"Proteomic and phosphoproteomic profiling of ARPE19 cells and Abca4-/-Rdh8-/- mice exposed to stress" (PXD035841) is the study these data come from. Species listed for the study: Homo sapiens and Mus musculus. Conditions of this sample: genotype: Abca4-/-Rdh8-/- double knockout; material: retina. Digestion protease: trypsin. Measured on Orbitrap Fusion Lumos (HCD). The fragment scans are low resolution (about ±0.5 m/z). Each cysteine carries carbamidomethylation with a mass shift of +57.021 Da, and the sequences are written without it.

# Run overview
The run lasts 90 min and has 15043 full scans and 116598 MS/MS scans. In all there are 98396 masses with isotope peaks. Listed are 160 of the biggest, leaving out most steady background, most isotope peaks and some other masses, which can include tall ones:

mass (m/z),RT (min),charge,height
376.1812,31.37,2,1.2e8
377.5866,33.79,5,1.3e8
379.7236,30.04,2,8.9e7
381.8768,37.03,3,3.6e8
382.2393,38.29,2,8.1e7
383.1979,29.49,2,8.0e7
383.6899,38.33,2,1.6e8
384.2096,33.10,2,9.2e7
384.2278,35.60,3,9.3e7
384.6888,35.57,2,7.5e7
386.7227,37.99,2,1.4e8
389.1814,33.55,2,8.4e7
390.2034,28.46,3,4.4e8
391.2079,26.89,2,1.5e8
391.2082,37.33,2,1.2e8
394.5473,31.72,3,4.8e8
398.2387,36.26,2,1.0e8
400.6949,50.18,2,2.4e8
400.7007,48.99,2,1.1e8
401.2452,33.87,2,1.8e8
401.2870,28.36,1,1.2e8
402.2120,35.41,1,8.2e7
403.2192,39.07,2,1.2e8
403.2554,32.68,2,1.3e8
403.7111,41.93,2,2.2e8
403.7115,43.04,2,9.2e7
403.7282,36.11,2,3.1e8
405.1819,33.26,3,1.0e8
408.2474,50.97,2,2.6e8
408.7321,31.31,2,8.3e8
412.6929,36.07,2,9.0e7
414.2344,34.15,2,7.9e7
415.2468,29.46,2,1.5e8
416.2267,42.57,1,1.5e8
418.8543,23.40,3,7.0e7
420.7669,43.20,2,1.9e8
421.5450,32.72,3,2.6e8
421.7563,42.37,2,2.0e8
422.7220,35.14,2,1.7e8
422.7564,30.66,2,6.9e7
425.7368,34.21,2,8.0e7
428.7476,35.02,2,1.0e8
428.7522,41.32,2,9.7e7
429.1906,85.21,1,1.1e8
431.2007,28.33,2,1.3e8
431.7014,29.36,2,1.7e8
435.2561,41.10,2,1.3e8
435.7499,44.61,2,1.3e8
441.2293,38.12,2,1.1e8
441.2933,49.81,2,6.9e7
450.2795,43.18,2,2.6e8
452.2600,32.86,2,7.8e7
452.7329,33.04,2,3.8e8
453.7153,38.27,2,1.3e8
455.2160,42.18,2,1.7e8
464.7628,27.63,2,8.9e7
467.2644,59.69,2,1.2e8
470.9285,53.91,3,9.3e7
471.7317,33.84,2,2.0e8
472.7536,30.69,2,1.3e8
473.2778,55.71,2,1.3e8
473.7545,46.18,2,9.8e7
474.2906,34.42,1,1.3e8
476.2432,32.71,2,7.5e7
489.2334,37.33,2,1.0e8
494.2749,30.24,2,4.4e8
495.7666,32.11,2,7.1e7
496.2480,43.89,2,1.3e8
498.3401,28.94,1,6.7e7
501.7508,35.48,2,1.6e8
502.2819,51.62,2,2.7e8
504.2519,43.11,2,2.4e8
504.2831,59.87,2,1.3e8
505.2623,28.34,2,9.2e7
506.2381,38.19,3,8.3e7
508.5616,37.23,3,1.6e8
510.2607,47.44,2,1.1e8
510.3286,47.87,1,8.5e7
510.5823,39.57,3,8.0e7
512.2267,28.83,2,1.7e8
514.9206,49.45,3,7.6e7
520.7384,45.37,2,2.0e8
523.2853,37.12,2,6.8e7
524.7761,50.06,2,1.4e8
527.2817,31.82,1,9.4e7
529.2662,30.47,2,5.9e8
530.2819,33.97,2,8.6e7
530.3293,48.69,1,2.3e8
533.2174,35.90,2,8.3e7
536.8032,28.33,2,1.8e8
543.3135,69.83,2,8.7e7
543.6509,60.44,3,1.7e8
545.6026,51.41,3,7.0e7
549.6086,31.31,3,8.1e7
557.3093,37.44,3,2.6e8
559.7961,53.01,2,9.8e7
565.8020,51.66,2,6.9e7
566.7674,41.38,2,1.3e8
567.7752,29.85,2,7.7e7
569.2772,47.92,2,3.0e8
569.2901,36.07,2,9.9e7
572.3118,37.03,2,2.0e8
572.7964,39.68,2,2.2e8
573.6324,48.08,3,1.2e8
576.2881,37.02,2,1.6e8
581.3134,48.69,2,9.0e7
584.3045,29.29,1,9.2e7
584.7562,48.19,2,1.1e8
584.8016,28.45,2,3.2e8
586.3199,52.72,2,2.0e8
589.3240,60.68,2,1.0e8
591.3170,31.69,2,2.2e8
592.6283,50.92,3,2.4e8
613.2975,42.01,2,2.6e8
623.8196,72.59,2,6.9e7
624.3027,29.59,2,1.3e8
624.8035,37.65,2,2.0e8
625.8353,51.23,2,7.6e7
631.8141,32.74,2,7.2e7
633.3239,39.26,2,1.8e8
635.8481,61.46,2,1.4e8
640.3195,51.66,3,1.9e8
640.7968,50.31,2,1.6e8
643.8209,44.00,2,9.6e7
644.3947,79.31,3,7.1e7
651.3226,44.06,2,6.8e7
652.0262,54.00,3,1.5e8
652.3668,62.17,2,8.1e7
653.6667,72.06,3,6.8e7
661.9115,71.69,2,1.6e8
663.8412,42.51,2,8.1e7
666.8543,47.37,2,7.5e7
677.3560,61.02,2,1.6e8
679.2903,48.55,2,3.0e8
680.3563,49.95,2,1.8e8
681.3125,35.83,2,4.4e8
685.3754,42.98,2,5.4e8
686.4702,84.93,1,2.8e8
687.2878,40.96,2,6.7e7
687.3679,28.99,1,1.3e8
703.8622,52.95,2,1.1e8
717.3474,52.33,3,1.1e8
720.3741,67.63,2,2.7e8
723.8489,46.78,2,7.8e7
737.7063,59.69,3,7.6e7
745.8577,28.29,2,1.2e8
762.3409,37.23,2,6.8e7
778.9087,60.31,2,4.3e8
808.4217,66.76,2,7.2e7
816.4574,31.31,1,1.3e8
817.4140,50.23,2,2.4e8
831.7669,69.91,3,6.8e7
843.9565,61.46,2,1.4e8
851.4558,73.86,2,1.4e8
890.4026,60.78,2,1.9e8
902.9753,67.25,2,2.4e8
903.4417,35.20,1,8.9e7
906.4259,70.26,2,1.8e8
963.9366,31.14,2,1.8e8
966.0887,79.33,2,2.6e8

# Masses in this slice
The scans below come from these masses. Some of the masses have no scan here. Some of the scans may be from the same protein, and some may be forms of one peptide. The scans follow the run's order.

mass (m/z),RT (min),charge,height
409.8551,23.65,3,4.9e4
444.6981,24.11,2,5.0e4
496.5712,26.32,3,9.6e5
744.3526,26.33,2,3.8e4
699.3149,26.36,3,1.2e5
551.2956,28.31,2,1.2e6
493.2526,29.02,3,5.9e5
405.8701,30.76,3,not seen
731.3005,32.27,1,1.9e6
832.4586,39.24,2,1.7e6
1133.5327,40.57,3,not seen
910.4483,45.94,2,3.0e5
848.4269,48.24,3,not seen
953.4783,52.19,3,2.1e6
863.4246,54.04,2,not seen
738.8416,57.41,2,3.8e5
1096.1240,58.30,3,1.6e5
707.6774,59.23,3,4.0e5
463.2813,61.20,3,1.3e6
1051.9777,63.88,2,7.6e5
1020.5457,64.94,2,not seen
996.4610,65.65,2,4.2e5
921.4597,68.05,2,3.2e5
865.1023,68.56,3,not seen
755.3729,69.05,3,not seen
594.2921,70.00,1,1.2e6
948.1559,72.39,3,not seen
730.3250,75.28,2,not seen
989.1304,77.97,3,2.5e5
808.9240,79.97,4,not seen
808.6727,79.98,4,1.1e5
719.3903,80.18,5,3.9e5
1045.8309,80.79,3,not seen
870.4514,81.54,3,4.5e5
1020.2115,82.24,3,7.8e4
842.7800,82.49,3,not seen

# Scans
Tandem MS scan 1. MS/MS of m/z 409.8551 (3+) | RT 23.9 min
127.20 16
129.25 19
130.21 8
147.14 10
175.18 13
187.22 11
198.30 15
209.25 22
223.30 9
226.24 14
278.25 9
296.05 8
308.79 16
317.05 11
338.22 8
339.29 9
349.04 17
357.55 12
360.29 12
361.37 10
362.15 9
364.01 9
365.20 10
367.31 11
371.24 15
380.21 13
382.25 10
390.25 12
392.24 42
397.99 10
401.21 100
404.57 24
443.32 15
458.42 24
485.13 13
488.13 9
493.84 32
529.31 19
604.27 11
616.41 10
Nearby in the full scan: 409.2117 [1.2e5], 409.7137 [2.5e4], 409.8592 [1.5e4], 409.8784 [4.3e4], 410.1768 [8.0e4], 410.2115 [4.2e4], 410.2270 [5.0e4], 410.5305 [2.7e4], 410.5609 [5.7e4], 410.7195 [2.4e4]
Identified fragments: {"y1": 147.14, "b5": 488.13}
Possible sequences:
- EESAASGGAAYSK 0.90

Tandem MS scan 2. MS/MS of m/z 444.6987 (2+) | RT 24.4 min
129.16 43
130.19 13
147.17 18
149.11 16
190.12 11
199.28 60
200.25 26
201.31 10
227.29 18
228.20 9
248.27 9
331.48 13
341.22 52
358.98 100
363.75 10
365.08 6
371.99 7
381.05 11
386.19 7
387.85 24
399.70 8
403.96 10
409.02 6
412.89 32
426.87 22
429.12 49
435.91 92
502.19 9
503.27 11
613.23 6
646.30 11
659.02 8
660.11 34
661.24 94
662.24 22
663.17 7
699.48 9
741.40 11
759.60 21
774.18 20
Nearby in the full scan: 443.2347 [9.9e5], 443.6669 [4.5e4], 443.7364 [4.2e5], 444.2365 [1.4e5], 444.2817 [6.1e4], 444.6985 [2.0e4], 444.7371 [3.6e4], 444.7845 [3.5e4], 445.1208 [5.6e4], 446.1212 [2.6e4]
Identified fragments: {"y1": 147.17, "y3": 403.96, "y5": 661.24, "b3": 387.85, "b5": 613.23, "y1-18": 129.16, "y3-18": 386.19, "prec-18^2": 435.91, "y5 13C": 662.24}
Possible sequences:
- (+43.01)-SPCPQEK 0.85

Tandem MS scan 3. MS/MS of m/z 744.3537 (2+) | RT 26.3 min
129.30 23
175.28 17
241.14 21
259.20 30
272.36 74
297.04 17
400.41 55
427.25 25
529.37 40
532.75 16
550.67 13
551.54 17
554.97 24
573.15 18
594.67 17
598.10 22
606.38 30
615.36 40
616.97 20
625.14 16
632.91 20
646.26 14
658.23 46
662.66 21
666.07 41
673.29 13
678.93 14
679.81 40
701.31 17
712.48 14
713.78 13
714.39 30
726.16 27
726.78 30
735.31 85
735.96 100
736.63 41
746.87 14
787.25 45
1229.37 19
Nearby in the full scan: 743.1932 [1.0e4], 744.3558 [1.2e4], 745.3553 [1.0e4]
Identified fragments: {"y1": 175.28, "y2": 272.36, "y3": 400.41, "y4": 529.37, "y5": 658.23, "y6": 787.25, "y10^2": 615.36, "y11^2": 679.81, "b2": 259.20, "b5": 573.15, "b6": 701.31, "b2-18": 241.14, "b4-18": 427.25, "a6": 673.29, "prec-18^2": 735.31}
Possible sequences:
- EEEGQKEEEKPR 0.99

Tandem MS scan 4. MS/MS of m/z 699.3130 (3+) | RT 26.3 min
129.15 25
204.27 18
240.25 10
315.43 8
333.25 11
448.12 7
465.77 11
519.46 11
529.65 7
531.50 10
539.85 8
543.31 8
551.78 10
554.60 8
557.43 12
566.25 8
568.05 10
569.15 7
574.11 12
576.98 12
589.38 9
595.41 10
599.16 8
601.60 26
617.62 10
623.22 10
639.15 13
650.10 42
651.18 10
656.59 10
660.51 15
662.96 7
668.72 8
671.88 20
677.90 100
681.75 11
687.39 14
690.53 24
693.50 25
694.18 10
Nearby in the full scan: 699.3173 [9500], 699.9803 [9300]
Identified fragments: {"y2": 204.27, "y3": 333.25, "y4": 448.12, "y6": 690.53, "y16^3": 656.59, "b2-17": 240.25, "b2^2 or y1-18": 129.15}
Possible sequences:
- KQEEQM(+15.99)ETEQQNKDEGK selected as M+1 0.70

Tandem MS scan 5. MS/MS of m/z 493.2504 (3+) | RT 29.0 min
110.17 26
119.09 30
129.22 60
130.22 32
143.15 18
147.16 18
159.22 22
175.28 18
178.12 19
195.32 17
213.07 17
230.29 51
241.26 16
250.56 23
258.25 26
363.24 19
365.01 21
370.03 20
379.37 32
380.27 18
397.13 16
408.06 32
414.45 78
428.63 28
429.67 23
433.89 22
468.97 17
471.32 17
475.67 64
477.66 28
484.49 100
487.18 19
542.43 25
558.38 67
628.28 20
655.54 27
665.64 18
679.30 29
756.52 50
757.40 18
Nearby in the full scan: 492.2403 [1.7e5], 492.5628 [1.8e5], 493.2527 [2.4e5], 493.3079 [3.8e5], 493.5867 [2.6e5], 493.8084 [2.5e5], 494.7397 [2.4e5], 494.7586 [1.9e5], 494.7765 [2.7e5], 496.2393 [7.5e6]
Identified fragments: {"y1": 147.16, "y5": 558.38, "b3": 365.01, "b6": 679.30, "b7^2": 397.13, "imm. H": 110.17}
Possible sequences:
- IHNAENIQPGEQK 0.40

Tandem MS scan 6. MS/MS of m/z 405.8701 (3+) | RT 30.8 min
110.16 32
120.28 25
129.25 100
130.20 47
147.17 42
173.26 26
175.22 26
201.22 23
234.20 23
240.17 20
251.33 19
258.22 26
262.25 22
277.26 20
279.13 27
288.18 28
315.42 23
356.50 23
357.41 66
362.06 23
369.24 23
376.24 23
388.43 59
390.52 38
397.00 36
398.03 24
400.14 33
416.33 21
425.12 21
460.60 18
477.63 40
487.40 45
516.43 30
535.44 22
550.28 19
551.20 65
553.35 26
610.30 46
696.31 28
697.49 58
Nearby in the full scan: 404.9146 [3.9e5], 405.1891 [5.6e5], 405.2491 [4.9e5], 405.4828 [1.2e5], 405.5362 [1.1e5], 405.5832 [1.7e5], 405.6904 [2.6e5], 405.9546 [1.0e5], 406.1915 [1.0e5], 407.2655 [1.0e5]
Identified fragments: {"y1": 175.22, "y2": 262.25, "y5": 550.28, "b2": 201.22, "b3": 258.22, "b5": 416.33, "b6": 553.35, "b6^2": 277.26, "b8^2": 369.24, "b10^2": 477.63, "a2": 173.26, "b3-18 or y4^2": 240.17, "prec-18^3": 400.14, "imm. H": 110.16}
Possible sequences:
- SLGASHLAGCSR 0.99

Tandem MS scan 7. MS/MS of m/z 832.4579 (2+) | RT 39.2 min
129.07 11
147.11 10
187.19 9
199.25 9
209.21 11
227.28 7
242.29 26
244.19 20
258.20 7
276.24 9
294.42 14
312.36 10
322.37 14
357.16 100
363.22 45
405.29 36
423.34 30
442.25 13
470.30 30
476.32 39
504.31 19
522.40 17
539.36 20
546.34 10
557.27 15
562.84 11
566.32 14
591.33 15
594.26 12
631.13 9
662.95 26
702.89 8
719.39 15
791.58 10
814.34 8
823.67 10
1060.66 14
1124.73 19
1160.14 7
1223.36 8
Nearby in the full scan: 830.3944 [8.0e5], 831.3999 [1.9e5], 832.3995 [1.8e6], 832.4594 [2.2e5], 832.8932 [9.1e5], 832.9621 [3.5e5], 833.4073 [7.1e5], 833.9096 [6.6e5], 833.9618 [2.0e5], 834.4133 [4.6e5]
Identified fragments: no assignments
Possible sequences: not identified

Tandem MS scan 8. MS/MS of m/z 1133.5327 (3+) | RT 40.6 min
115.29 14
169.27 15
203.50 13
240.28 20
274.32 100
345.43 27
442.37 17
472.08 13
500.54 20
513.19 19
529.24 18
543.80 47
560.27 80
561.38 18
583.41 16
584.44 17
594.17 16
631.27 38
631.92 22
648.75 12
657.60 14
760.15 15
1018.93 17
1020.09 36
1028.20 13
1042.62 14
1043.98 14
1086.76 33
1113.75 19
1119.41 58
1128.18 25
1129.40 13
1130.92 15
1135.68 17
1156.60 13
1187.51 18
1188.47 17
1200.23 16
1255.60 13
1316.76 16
Identified fragments: {"y6": 560.27, "y7": 631.27, "y12": 1086.76, "y12^2": 543.80, "y13": 1187.51, "y14": 1316.76, "b3": 274.32, "b4": 345.43, "b5": 442.37, "b6": 513.19, "b7": 584.44, "a12": 1113.75, "y6 13C": 561.38}
Possible sequences:
- SDAAPAASDSK(+43.01)PSSAEPAPSSKETPAASEAPSSAAK 0.20
- SDAAPAASDSKPSSAEPAPSSK(+43.01)ETPAASEAPSSAAK 0.15

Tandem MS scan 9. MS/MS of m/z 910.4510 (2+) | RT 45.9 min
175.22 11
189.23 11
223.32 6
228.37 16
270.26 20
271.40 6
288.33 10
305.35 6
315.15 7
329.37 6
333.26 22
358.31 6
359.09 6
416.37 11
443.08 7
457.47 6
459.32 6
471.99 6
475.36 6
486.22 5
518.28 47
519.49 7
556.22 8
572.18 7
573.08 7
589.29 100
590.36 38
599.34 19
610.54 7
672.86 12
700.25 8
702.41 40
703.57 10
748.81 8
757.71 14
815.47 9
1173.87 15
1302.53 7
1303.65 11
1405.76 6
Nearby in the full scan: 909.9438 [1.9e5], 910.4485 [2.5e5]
Identified fragments: {"y1": 175.22, "y3": 333.26, "y5": 518.28, "y6": 589.29, "y7": 702.41, "y8": 815.47, "y11": 1173.87, "y12": 1302.53, "b2": 189.23, "b3": 288.33, "b4": 416.37, "y2-18": 228.37, "y3-18": 315.15, "y14-18^2": 757.71, "b3-18": 270.26, "y6 13C": 590.36, "y7 13C": 703.57}
Possible sequences:
- TSVQTEDDQLIAGQSAR selected as M+1 0.90

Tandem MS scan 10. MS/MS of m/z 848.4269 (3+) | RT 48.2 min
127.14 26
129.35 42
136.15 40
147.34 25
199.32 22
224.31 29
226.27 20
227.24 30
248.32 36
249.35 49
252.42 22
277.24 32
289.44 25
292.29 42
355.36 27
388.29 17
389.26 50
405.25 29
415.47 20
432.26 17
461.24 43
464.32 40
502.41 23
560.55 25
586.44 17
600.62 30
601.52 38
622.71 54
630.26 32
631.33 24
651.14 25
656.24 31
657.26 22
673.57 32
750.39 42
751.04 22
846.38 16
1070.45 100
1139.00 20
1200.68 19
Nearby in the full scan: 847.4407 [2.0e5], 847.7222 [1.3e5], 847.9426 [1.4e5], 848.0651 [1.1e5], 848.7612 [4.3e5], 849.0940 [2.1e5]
Identified fragments: {"y1": 147.34, "y2": 248.32, "y4": 464.32, "y8": 846.38, "y11": 1200.68, "b3": 432.26, "b4": 560.55, "b5": 673.57, "y1-18": 129.35, "b2-17": 252.42, "imm. Y": 136.15}
Possible sequences:
- K(+43.01)PYQLIAQDNEPEKPVADSETK 0.35

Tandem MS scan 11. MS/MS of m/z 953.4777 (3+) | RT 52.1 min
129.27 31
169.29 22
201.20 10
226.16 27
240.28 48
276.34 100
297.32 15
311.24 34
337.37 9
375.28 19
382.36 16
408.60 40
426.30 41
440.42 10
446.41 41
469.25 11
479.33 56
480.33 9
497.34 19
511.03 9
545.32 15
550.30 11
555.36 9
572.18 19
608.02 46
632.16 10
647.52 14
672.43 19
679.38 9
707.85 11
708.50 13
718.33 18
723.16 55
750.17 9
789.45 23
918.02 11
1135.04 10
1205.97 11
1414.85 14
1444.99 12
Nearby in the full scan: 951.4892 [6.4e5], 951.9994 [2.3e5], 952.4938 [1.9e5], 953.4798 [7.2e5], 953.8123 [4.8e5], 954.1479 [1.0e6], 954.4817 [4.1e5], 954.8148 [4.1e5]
Identified fragments: {"y2": 276.34, "y3": 375.28, "y4": 446.41, "y5": 545.32, "y12": 1205.97, "y15": 1444.99, "y15^2": 723.16, "b2": 169.29, "b3": 240.28, "b4": 337.37, "b5": 408.60, "b6": 479.33, "b8": 647.52, "b9": 718.33, "b10": 789.45, "b14^2": 608.02, "b15^2": 672.43, "b16": 1414.85, "b16^2": 707.85, "b6 13C": 480.33}
Possible sequences:
- APAPAAPAAAEPQAEAPAAAASSEQSVAVKE 0.99

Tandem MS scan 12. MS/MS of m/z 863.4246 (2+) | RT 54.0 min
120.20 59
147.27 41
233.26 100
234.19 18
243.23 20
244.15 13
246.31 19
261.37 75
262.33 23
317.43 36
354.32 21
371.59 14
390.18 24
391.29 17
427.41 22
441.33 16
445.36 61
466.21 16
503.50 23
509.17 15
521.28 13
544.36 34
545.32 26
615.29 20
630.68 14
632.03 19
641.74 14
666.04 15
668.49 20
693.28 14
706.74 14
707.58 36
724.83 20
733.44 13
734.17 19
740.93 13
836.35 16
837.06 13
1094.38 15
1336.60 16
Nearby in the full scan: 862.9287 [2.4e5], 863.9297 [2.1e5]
Identified fragments: {"y1": 147.27, "y2": 246.31, "y3": 317.43, "y4": 445.36, "y5": 544.36, "y6": 707.58, "y7": 836.35, "y11": 1336.60, "b2": 261.37, "b3": 390.18, "y4-18": 427.41, "b2-18": 243.23, "b5-17": 615.29, "a2": 233.26, "a6 or y12^2": 733.44}
Possible sequences:
- FLENQEQ(+0.98)EYVQAVK 0.85
- FLEN(+0.98)QEQEYVQAVK 0.05

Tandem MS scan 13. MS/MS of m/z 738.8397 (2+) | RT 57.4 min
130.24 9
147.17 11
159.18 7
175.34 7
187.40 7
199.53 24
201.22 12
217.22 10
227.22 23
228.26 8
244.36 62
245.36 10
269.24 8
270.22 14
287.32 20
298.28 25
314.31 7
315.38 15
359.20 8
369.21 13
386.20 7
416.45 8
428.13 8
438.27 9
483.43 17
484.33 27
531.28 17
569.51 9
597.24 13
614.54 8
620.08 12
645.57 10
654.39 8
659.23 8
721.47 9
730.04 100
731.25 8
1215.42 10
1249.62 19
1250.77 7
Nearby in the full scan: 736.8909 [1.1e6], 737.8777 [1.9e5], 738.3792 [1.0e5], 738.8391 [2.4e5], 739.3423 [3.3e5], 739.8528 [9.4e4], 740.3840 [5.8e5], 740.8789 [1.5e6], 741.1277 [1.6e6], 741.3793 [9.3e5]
Identified fragments: {"y1": 147.17, "y2": 244.36, "y3": 359.20, "y5": 531.28, "y6": 659.23, "b2": 315.38, "b3": 386.20, "b5": 614.54, "y1-17": 130.24, "y2-17": 227.22, "b2-17": 298.28, "b3-17": 369.21, "b4-18": 483.43, "b4-17": 484.33, "b5-17": 597.24, "b6-17": 654.39, "a2": 287.32, "prec-18^2": 730.04, "imm. W": 159.18}
Possible sequences:
- QWADIGFQGDDPK 0.99

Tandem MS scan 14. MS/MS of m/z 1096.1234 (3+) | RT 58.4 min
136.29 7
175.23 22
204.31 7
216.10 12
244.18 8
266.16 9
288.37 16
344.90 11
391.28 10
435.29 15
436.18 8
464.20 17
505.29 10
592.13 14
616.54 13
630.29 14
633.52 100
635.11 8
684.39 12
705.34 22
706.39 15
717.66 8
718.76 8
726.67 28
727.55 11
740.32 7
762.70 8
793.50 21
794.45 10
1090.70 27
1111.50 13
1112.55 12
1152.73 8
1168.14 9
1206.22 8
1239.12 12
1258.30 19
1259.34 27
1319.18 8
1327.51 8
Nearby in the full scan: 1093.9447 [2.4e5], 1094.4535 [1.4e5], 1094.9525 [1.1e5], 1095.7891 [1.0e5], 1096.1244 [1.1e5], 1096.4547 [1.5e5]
Identified fragments: {"y1": 175.23, "y2": 288.37, "y3": 435.29, "y5": 633.52, "y6": 793.50, "y9": 1111.50, "b3": 464.20, "b4": 592.13, "b5": 705.34, "b9": 1152.73, "b12^2": 726.67, "b13^2": 762.70, "b19^2": 1168.14, "y6 13C": 794.45, "y9 13C": 1112.55}
Possible sequences:
- YYHQLTEGCGNEACTNEFCASCPTFLR selected as M+1 0.80

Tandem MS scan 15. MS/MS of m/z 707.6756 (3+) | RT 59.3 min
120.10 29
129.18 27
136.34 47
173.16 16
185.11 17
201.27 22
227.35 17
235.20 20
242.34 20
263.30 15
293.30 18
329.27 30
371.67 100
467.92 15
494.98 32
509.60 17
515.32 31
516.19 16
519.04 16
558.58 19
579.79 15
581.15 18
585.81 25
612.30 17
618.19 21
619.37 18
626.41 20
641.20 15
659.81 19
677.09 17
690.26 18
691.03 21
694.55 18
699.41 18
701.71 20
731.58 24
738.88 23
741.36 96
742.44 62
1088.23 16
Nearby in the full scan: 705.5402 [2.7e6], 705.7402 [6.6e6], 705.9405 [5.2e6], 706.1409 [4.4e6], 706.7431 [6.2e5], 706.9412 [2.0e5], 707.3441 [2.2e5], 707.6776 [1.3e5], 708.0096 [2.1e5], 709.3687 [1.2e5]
Identified fragments: {"y4": 515.32, "y6": 741.36, "y6^2": 371.67, "b2": 242.34, "b5": 618.19, "b6": 731.58, "b8^2": 494.98, "b11^2": 690.26, "b12^2": 738.88, "y3 or b3": 329.27, "prec-18^3": 701.71, "imm. Y": 136.34}
Possible sequences:
- KLSECLQEVYEPEWPGR selected as M+1 0.90

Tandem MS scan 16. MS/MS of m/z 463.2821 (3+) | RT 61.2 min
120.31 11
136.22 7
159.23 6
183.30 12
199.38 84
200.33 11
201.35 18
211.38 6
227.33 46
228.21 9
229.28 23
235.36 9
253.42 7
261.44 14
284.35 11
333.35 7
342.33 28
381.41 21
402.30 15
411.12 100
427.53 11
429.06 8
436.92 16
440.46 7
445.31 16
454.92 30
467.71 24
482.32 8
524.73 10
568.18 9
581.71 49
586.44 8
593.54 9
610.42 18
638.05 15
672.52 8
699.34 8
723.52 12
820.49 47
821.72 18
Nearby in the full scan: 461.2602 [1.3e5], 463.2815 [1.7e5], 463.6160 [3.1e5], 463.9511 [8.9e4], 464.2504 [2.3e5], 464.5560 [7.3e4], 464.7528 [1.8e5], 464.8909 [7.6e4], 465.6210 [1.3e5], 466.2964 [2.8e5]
Identified fragments: {"y2": 284.35, "y3": 381.41, "y4": 482.32, "y5": 610.42, "y6": 723.52, "y7": 820.49, "y7^2": 411.12, "y8^2": 467.71, "y9^2": 524.73, "y10^2": 581.71, "y11^2": 638.05, "b2": 227.33, "b6^2": 333.35, "a2": 199.38}
Possible sequences:
- LLLDIPLQTPHK 0.99

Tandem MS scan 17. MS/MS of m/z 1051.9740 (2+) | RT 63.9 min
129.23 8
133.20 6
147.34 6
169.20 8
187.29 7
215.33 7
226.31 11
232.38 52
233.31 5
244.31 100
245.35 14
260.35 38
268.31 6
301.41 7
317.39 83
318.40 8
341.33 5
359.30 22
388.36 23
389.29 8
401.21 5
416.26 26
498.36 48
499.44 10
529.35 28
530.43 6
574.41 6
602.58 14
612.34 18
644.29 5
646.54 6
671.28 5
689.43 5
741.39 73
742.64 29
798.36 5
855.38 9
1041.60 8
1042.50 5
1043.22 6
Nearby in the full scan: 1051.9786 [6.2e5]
Identified fragments: {"y1": 147.34, "y2": 244.31, "y3": 359.30, "y5": 529.35, "y6": 644.29, "y7": 741.39, "y8": 855.38, "y9": 1041.60, "b2": 260.35, "b3": 317.39, "b4": 416.26, "b6": 602.58, "b7": 689.43, "y1-18": 129.23, "y2-18": 226.31, "y3-18": 341.33, "y11-18^2": 612.34, "b7-18": 671.28, "a1": 133.20, "a2": 232.38, "a4": 388.36, "a6": 574.41, "y5 13C": 530.43, "y9 13C": 1042.50}
Possible sequences:
- CVGVGESDGSIWNPDGIDPK selected as M+1 0.45
- CVGVGESDGSIWN(+0.98)PDGIDPK 0.30

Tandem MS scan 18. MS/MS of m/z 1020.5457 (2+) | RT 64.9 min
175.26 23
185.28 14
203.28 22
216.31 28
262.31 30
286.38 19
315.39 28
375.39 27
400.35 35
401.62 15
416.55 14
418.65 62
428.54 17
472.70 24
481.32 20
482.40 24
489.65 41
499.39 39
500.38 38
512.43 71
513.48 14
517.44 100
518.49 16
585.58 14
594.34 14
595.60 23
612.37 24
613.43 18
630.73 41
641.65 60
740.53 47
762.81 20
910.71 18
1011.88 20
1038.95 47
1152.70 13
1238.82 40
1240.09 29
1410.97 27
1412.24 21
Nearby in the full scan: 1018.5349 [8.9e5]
Identified fragments: {"y2": 262.31, "y3": 375.39, "y4": 512.43, "y5": 641.65, "y6": 740.53, "y8": 910.71, "y10": 1038.95, "y12": 1238.82, "y14": 1410.97, "y15^2": 762.81, "b2": 203.28, "b5": 517.44, "b2-18": 185.28, "b3-18": 286.38, "b4-18": 400.35, "b5-18": 499.39, "b6-18": 612.37, "y1 or a2": 175.26, "prec-18^2": 1011.88, "y4 13C": 513.48, "b5 13C": 518.49}
Possible sequences:
- TTTNVLGDSLGAGIVEHLSR 0.99

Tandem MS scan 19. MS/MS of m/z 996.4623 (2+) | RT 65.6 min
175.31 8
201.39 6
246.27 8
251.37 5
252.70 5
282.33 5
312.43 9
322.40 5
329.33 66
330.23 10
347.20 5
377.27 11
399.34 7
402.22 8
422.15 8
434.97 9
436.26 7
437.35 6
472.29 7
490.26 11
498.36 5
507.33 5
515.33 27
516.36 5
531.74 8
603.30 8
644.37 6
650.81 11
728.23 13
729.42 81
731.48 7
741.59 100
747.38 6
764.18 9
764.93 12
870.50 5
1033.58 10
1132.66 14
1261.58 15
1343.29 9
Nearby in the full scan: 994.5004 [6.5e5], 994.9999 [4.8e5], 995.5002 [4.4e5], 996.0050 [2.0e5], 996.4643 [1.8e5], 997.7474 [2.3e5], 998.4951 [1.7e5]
Identified fragments: {"y1": 175.31, "y3": 329.33, "y4": 515.33, "y5": 644.37, "y6": 741.59, "y7": 870.50, "y8": 1033.58, "y9": 1132.66, "y10": 1261.58, "b2": 201.39, "b3": 330.23, "b4": 490.26, "b5": 603.30, "b6": 731.48, "y4-17": 498.36, "b4-18": 472.29, "y4 13C": 516.36}
Possible sequences:
- LSECLQEVYEPEWPGR 0.99

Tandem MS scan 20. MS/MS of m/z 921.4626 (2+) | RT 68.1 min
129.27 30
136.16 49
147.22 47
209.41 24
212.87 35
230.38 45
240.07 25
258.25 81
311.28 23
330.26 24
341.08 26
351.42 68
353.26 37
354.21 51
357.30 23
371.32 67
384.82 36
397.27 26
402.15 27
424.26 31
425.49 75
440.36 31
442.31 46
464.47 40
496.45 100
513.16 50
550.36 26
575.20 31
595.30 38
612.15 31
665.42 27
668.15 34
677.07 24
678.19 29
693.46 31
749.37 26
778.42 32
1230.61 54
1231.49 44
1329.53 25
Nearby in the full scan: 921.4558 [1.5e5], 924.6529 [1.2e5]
Identified fragments: {"y1": 147.22, "y3": 351.42, "y4": 464.47, "y7": 778.42, "y10": 1230.61, "y11": 1329.53, "y11^2": 665.42, "b2": 258.25, "b3": 371.32, "b4": 442.31, "b5": 513.16, "y1-18": 129.27, "b2-18": 240.07, "b3-18": 353.26, "b3-17": 354.21, "b4-18": 424.26, "b5-17": 496.45, "b6-17": 595.30, "a2": 230.38, "imm. Y": 136.16, "y10 13C": 1231.49}
Possible sequences:
- QELAAVCYETNVLGFK 0.99

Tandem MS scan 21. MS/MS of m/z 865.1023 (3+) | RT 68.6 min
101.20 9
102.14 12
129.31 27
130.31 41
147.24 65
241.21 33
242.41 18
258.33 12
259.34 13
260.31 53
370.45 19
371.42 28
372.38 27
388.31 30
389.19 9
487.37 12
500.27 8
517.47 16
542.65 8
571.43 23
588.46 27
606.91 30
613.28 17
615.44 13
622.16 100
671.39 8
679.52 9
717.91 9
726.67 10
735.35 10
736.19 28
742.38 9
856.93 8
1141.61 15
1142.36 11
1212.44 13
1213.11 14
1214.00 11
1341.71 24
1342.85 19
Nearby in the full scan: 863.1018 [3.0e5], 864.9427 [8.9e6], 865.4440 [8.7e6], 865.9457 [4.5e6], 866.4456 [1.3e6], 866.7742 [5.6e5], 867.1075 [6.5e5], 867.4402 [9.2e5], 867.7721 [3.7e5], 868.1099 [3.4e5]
Identified fragments: no assignments
Possible sequences: none found

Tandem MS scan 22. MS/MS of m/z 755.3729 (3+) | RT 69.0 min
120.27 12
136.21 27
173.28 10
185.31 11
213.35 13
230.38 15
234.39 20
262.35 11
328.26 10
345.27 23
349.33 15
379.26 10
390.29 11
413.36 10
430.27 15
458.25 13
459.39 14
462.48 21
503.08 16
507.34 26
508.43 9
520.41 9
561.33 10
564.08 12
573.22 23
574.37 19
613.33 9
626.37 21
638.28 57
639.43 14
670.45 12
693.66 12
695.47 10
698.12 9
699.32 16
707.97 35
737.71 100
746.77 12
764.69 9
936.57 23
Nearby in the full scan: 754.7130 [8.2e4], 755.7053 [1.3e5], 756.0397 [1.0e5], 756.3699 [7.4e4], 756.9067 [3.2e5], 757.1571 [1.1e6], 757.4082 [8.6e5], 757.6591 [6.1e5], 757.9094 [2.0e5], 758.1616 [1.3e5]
Identified fragments: {"y3": 379.26, "y4": 507.34, "y5": 638.28, "y6": 737.71, "y10^2": 613.33, "b3": 390.29, "b4": 503.08, "b9^2": 520.41, "b11^2": 626.37, "b12^2": 707.97, "b13^2": 764.69, "imm. F": 120.27, "imm. Y": 136.21, "y4 13C": 508.43, "y5 13C": 639.43}
Possible sequences:
- NFQIIHGNDPDYIVMQFGR 0.99

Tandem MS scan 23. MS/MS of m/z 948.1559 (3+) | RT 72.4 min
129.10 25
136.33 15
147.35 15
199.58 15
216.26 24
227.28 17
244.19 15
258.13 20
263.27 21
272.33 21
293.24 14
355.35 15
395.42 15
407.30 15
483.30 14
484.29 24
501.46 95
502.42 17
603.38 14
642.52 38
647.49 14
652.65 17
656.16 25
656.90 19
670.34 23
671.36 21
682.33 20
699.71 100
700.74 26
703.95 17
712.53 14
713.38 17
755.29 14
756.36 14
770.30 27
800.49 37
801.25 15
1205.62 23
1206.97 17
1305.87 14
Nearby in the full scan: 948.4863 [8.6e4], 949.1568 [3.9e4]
Identified fragments: {"y1": 147.35, "y4": 501.46, "y6": 699.71, "y7": 800.49, "y10": 1205.62, "y10^2": 603.38, "b2": 216.26, "b6": 670.34, "y1-18": 129.10, "y2-17": 258.13, "y4-18": 483.30, "y4-17": 484.29, "y6-17": 682.33, "b12-18^2": 647.49, "b13-18^2": 703.95, "a6": 642.52, "imm. Y": 136.33, "y4 13C": 502.42, "y6 13C": 700.74}
Possible sequences:
- SKPEDLPSDNDILIVYELTPTPEQK selected as M+1 0.80
- SKPEDLPSDN(+0.98)DILIVYELTPTPEQK 0.10

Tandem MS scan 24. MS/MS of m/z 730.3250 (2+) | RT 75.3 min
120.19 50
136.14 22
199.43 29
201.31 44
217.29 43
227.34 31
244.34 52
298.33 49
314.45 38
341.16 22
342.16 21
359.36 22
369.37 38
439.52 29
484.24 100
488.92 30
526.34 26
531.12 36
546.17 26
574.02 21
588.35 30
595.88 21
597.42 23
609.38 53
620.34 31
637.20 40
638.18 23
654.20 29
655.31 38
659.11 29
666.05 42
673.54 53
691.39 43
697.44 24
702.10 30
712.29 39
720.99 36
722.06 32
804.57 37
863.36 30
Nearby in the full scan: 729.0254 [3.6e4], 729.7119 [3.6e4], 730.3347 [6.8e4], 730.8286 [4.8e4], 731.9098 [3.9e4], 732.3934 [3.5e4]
Relative to scan 13, the neutral mass is about 17.03 Da lighter. The peaks in common include scan 13's y2, y3 and y5. Moved by the same mass: scan 13's b2 to 298.33, b3 to 369.37, b5 to 597.42.
Identified fragments: {"y2": 244.34, "y3": 359.36, "y5": 531.12, "y8": 863.36, "y9^2": 488.92, "b2": 298.33, "b3": 369.37, "b4": 484.24, "b5": 597.42, "b6": 654.20, "a3": 341.16, "imm. F": 120.19}
Possible sequences:
- (-17.03)-QWADIGFQGDDPK 0.99

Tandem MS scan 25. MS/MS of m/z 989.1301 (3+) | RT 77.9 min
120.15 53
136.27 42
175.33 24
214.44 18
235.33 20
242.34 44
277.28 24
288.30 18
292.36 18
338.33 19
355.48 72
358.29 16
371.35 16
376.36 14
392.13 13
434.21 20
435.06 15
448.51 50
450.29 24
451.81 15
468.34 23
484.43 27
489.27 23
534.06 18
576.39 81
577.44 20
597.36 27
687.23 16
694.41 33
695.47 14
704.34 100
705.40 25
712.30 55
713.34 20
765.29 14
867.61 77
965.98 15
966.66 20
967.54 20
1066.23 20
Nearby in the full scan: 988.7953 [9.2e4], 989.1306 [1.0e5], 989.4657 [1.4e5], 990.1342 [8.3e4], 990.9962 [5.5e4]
Identified fragments: {"y1": 175.33, "y2": 288.30, "y3": 448.51, "y4": 576.39, "y5": 704.34, "y6": 867.61, "y7": 966.66, "b2": 242.34, "b3": 355.48, "b4": 468.34, "b3-17": 338.33, "b6-18": 694.41, "a2": 214.44, "imm. F": 120.15, "imm. Y": 136.27, "y4 13C": 577.44, "b6-18 13C": 695.47, "y5 13C": 705.40}
Possible sequences:
- QLIIEDPYYGNDSDFEVVYQQCLR selected as M+1 0.85

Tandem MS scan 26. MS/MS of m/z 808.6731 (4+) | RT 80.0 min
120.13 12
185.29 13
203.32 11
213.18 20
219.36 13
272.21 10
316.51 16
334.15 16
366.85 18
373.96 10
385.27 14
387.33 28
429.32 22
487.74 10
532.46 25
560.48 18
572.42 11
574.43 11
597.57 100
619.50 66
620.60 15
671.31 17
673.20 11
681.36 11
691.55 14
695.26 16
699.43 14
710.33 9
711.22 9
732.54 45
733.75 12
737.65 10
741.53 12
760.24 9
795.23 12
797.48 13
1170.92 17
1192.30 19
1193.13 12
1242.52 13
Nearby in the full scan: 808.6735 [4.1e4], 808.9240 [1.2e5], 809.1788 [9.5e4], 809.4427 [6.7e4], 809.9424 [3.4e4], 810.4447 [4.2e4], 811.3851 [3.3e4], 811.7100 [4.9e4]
Identified fragments: {"y2": 272.21, "y3": 385.27, "y4": 532.46, "y5": 619.50, "y6": 732.54, "y6^2": 366.85, "b2-18": 213.18, "b5-18": 572.42, "b6-18": 671.31, "b21-18^2": 1192.30, "a2": 203.32, "imm. F": 120.13, "y5 13C": 620.60}
Possible sequences:
- ETETEVLLLEHDVPHQPFSQAVLSFLPR 0.60

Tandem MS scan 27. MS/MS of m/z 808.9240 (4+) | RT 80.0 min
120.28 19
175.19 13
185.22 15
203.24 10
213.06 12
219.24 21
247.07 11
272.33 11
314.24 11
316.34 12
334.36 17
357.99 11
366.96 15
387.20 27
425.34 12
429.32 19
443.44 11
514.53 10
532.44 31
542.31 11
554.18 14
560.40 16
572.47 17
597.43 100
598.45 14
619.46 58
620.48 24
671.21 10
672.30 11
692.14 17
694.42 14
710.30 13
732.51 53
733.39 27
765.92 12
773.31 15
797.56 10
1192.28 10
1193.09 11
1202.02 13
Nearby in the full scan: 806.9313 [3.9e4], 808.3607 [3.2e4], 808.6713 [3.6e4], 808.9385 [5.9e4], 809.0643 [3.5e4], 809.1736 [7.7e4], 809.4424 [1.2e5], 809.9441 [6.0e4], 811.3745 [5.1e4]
Identified fragments: {"y1": 175.19, "y2": 272.33, "y4": 532.44, "y5": 619.46, "y6": 732.51, "y6^2": 366.96, "y20^3": 773.31, "b2-18": 213.06, "b21-18^2": 1192.28, "a2": 203.24, "imm. F": 120.28, "y5 13C": 620.48, "y6 13C": 733.39}
Possible sequences:
- ETETEVLLLEHDVPHQPFSQAVLSFLPR selected as M+1 0.85

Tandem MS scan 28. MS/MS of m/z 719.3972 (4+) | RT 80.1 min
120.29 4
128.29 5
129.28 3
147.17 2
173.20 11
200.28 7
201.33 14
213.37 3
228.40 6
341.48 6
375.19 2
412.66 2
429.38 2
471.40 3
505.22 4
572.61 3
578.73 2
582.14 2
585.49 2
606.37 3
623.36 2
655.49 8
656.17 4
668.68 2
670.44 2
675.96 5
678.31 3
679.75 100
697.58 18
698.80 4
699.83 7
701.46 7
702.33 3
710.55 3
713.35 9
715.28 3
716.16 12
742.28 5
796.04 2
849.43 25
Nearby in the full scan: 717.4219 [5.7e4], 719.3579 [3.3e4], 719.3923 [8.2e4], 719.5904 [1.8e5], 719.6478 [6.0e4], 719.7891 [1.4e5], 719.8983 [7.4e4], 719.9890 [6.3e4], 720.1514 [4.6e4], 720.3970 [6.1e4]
Identified fragments: {"y1": 147.17, "y12^2": 697.58, "b2": 228.40, "b3": 341.48, "a2": 200.28, "imm. F": 120.29}
Possible sequences:
- NLISPDLGVVFLNVPENLKNPEPN(+0.98)IK 0.20
- NLISPDLGVVFLNVPENLKN(+0.98)PEPNIK 0.10
- NLISPDLGVVFLN(+0.98)VPENLKNPEPNIK 0.10
- NLISPDLGVVFLNVPEN(+0.98)LKNPEPNIK 0.05

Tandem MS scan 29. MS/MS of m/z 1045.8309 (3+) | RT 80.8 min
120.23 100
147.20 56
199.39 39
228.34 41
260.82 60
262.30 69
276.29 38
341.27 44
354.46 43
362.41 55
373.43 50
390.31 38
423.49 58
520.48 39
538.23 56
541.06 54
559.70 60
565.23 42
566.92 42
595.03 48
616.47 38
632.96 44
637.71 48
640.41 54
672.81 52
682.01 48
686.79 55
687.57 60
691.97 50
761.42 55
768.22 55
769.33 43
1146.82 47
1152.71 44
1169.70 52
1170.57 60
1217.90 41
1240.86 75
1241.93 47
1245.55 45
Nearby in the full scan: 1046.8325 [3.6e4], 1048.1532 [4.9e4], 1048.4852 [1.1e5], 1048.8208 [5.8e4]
Identified fragments: {"y1": 147.20, "y3": 423.49, "y4": 538.23, "y10": 1169.70, "y11": 1240.86, "b4": 520.48, "b10": 1245.55, "b11^2": 687.57, "imm. F": 120.23, "y11 13C": 1241.93}
Possible sequences:
- LYDQCHDTLVQFGGFLASNLSTEDYIK selected as M+1 0.40

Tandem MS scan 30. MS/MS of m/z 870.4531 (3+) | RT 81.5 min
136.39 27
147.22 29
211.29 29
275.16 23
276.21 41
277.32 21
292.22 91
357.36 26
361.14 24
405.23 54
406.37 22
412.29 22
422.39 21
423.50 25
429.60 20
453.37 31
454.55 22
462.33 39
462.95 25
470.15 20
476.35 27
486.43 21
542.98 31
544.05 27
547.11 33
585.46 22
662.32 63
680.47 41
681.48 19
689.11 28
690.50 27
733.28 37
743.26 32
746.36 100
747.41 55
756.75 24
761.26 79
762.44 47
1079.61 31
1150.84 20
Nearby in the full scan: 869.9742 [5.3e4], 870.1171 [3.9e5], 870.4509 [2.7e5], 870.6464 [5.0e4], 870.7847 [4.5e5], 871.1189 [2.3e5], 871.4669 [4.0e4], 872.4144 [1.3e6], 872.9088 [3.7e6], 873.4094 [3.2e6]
Identified fragments: {"y1": 147.22, "y3": 361.14, "y4": 462.33, "y7": 746.36, "y10": 1079.61, "b2": 292.22, "b3": 405.23, "b4": 476.35, "b5": 547.11, "b6": 662.32, "b7": 761.26, "b9^2": 486.43, "b10^2": 542.98, "b7-18": 743.26, "y11 or y23-17^2": 1150.84, "y7 13C": 747.41, "b7 13C": 762.44}
Possible sequences:
- MCLAADVPLIESGTAGYLGQVTTIK selected as M+1 0.90

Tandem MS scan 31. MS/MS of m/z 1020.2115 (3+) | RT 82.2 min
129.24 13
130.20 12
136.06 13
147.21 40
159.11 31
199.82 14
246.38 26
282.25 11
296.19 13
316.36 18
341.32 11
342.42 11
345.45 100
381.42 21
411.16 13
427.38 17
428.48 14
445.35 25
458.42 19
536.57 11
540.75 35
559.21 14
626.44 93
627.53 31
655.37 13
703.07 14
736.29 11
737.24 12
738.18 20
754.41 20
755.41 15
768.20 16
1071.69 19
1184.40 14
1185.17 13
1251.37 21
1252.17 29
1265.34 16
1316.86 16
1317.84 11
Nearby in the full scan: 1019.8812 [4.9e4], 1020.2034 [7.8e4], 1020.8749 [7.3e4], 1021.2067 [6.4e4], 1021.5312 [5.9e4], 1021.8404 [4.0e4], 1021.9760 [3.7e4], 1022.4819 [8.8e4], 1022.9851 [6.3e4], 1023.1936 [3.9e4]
Identified fragments: {"y1": 147.21, "y2": 246.38, "y3": 345.45, "y4": 458.42, "y6": 626.44, "y7": 754.41, "y10": 1071.69, "y10^2": 536.57, "b4": 427.38, "b6": 655.37, "b12": 1316.86, "b22^2": 1265.34, "y1-18": 129.24, "imm. Y": 136.06, "imm. W": 159.11, "y6 13C": 627.53, "b12 13C": 1317.84}
Possible sequences:
- KAQVIDLQAEGYWEELLDTTQPAIVVK selected as M+1 0.90

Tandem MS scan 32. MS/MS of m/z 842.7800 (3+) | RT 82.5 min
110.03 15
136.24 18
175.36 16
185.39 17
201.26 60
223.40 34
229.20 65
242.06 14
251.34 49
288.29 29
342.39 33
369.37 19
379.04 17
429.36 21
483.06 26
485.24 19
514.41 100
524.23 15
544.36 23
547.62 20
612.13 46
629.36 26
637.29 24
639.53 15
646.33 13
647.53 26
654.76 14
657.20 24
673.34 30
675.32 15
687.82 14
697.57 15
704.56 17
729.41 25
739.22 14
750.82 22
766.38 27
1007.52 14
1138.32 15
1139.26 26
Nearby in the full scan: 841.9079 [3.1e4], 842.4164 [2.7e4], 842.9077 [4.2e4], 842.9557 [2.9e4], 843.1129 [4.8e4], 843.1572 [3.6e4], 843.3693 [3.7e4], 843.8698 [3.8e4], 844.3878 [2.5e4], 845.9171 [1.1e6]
Identified fragments: {"y1": 175.36, "y2": 288.29, "y4": 514.41, "y5": 629.36, "y6": 766.38, "y8": 1007.52, "b2": 251.34, "b5": 524.23, "b6": 637.29, "b9^2": 483.06, "b10^2": 547.62, "b11^2": 612.13, "b12^2": 647.53, "a2": 223.40, "imm. H": 110.03}
Possible sequences:
- HLSDAIVEVEEALIQIHDPELR 0.99

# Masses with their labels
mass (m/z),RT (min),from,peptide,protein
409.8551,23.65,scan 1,EESAASGGAAYSK,Thrap3
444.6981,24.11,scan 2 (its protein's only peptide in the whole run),(+43.01)-SPCPQEK,SRRM2 (rests on one peptide)
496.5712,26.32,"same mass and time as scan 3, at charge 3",EEEGQKEEEKPR,Psip1
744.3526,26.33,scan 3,EEEGQKEEEKPR,Psip1
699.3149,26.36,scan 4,KQEEQM(+15.99)ETEQQNKDEGK selected as M+1 (uncertain),"Psip1, if the peptide is right"
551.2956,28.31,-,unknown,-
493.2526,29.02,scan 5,IHNAENIQPGEQK (only a guess),-
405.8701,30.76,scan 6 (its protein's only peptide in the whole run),SLGASHLAGCSR,Chrd (rests on one peptide)
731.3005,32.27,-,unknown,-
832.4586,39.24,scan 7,unknown,-
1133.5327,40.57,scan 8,SDAAPAASDSK(+43.01)PSSAEPAPSSKETPAASEAPSSAAK (only a guess),"Basp1, if the peptide is right"
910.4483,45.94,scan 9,TSVQTEDDQLIAGQSAR selected as M+1,Ctnna1 (or a close relative)
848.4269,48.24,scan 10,K(+43.01)PYQLIAQDNEPEKPVADSETK (only a guess),"Slc1a3, if the peptide is right"
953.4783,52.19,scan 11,APAPAAPAAAEPQAEAPAAAASSEQSVAVKE,Basp1
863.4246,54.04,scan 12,FLENQEQ(+0.98)EYVQAVK (site uncertain),Anxa1
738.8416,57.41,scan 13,QWADIGFQGDDPK,Elmod2
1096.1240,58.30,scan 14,YYHQLTEGCGNEACTNEFCASCPTFLR selected as M+1 (uncertain),"Ube3a, if the peptide is right"
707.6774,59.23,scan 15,KLSECLQEVYEPEWPGR selected as M+1,Bin1
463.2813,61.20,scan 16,LLLDIPLQTPHK,Ranbp2 (or a close relative)
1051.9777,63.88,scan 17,CVGVGESDGSIWNPDGIDPK selected as M+1 (only a guess),"Glud1, if the peptide is right"
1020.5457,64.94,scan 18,TTTNVLGDSLGAGIVEHLSR,Slc1a3
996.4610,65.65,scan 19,LSECLQEVYEPEWPGR,Bin1
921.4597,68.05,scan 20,QELAAVCYETNVLGFK,Tub
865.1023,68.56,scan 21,unknown,-
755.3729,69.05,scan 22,NFQIIHGNDPDYIVMQFGR,Tub
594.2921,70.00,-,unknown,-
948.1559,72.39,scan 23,SKPEDLPSDNDILIVYELTPTPEQK selected as M+1 (uncertain),Ranbp2
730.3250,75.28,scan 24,(-17.03)-QWADIGFQGDDPK,Elmod2
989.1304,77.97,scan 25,QLIIEDPYYGNDSDFEVVYQQCLR selected as M+1,Acp1
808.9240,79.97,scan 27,ETETEVLLLEHDVPHQPFSQAVLSFLPR selected as M+1,Dis3
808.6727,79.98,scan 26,ETETEVLLLEHDVPHQPFSQAVLSFLPR (uncertain),"Dis3, if the peptide is right"
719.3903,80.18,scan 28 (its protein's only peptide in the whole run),NLISPDLGVVFLNVPENLKNPEPN(+0.98)IK (only a guess),"MAP1B, if the peptide is right (rests on one peptide)"
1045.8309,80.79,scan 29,LYDQCHDTLVQFGGFLASNLSTEDYIK selected as M+1 (only a guess),"Thoc2, if the peptide is right"
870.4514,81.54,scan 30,MCLAADVPLIESGTAGYLGQVTTIK selected as M+1,Uba2
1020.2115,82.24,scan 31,KAQVIDLQAEGYWEELLDTTQPAIVVK selected as M+1,Fbxo2
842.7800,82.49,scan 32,HLSDAIVEVEEALIQIHDPELR,AVL9

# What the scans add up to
- Scans 15 and 19: 2 peptides of Myc box-dependent-interacting protein 1 (Bin1, O08539). These scans cover residues 81-97 of its 588 residues.
- Scans 16 and 23: 2 peptides of E3 SUMO-protein ligase RanBP2 (Ranbp2, Q9ERU9). These scans cover residues 1982-1993 and 2458-2482 of its 3053 residues. 1 of the peptides could also come from a close relative.
- Scans 20 and 22: 2 peptides of Tubby protein (Tub, P50586). These scans cover residues 364-379 and 453-471 of its 505 residues.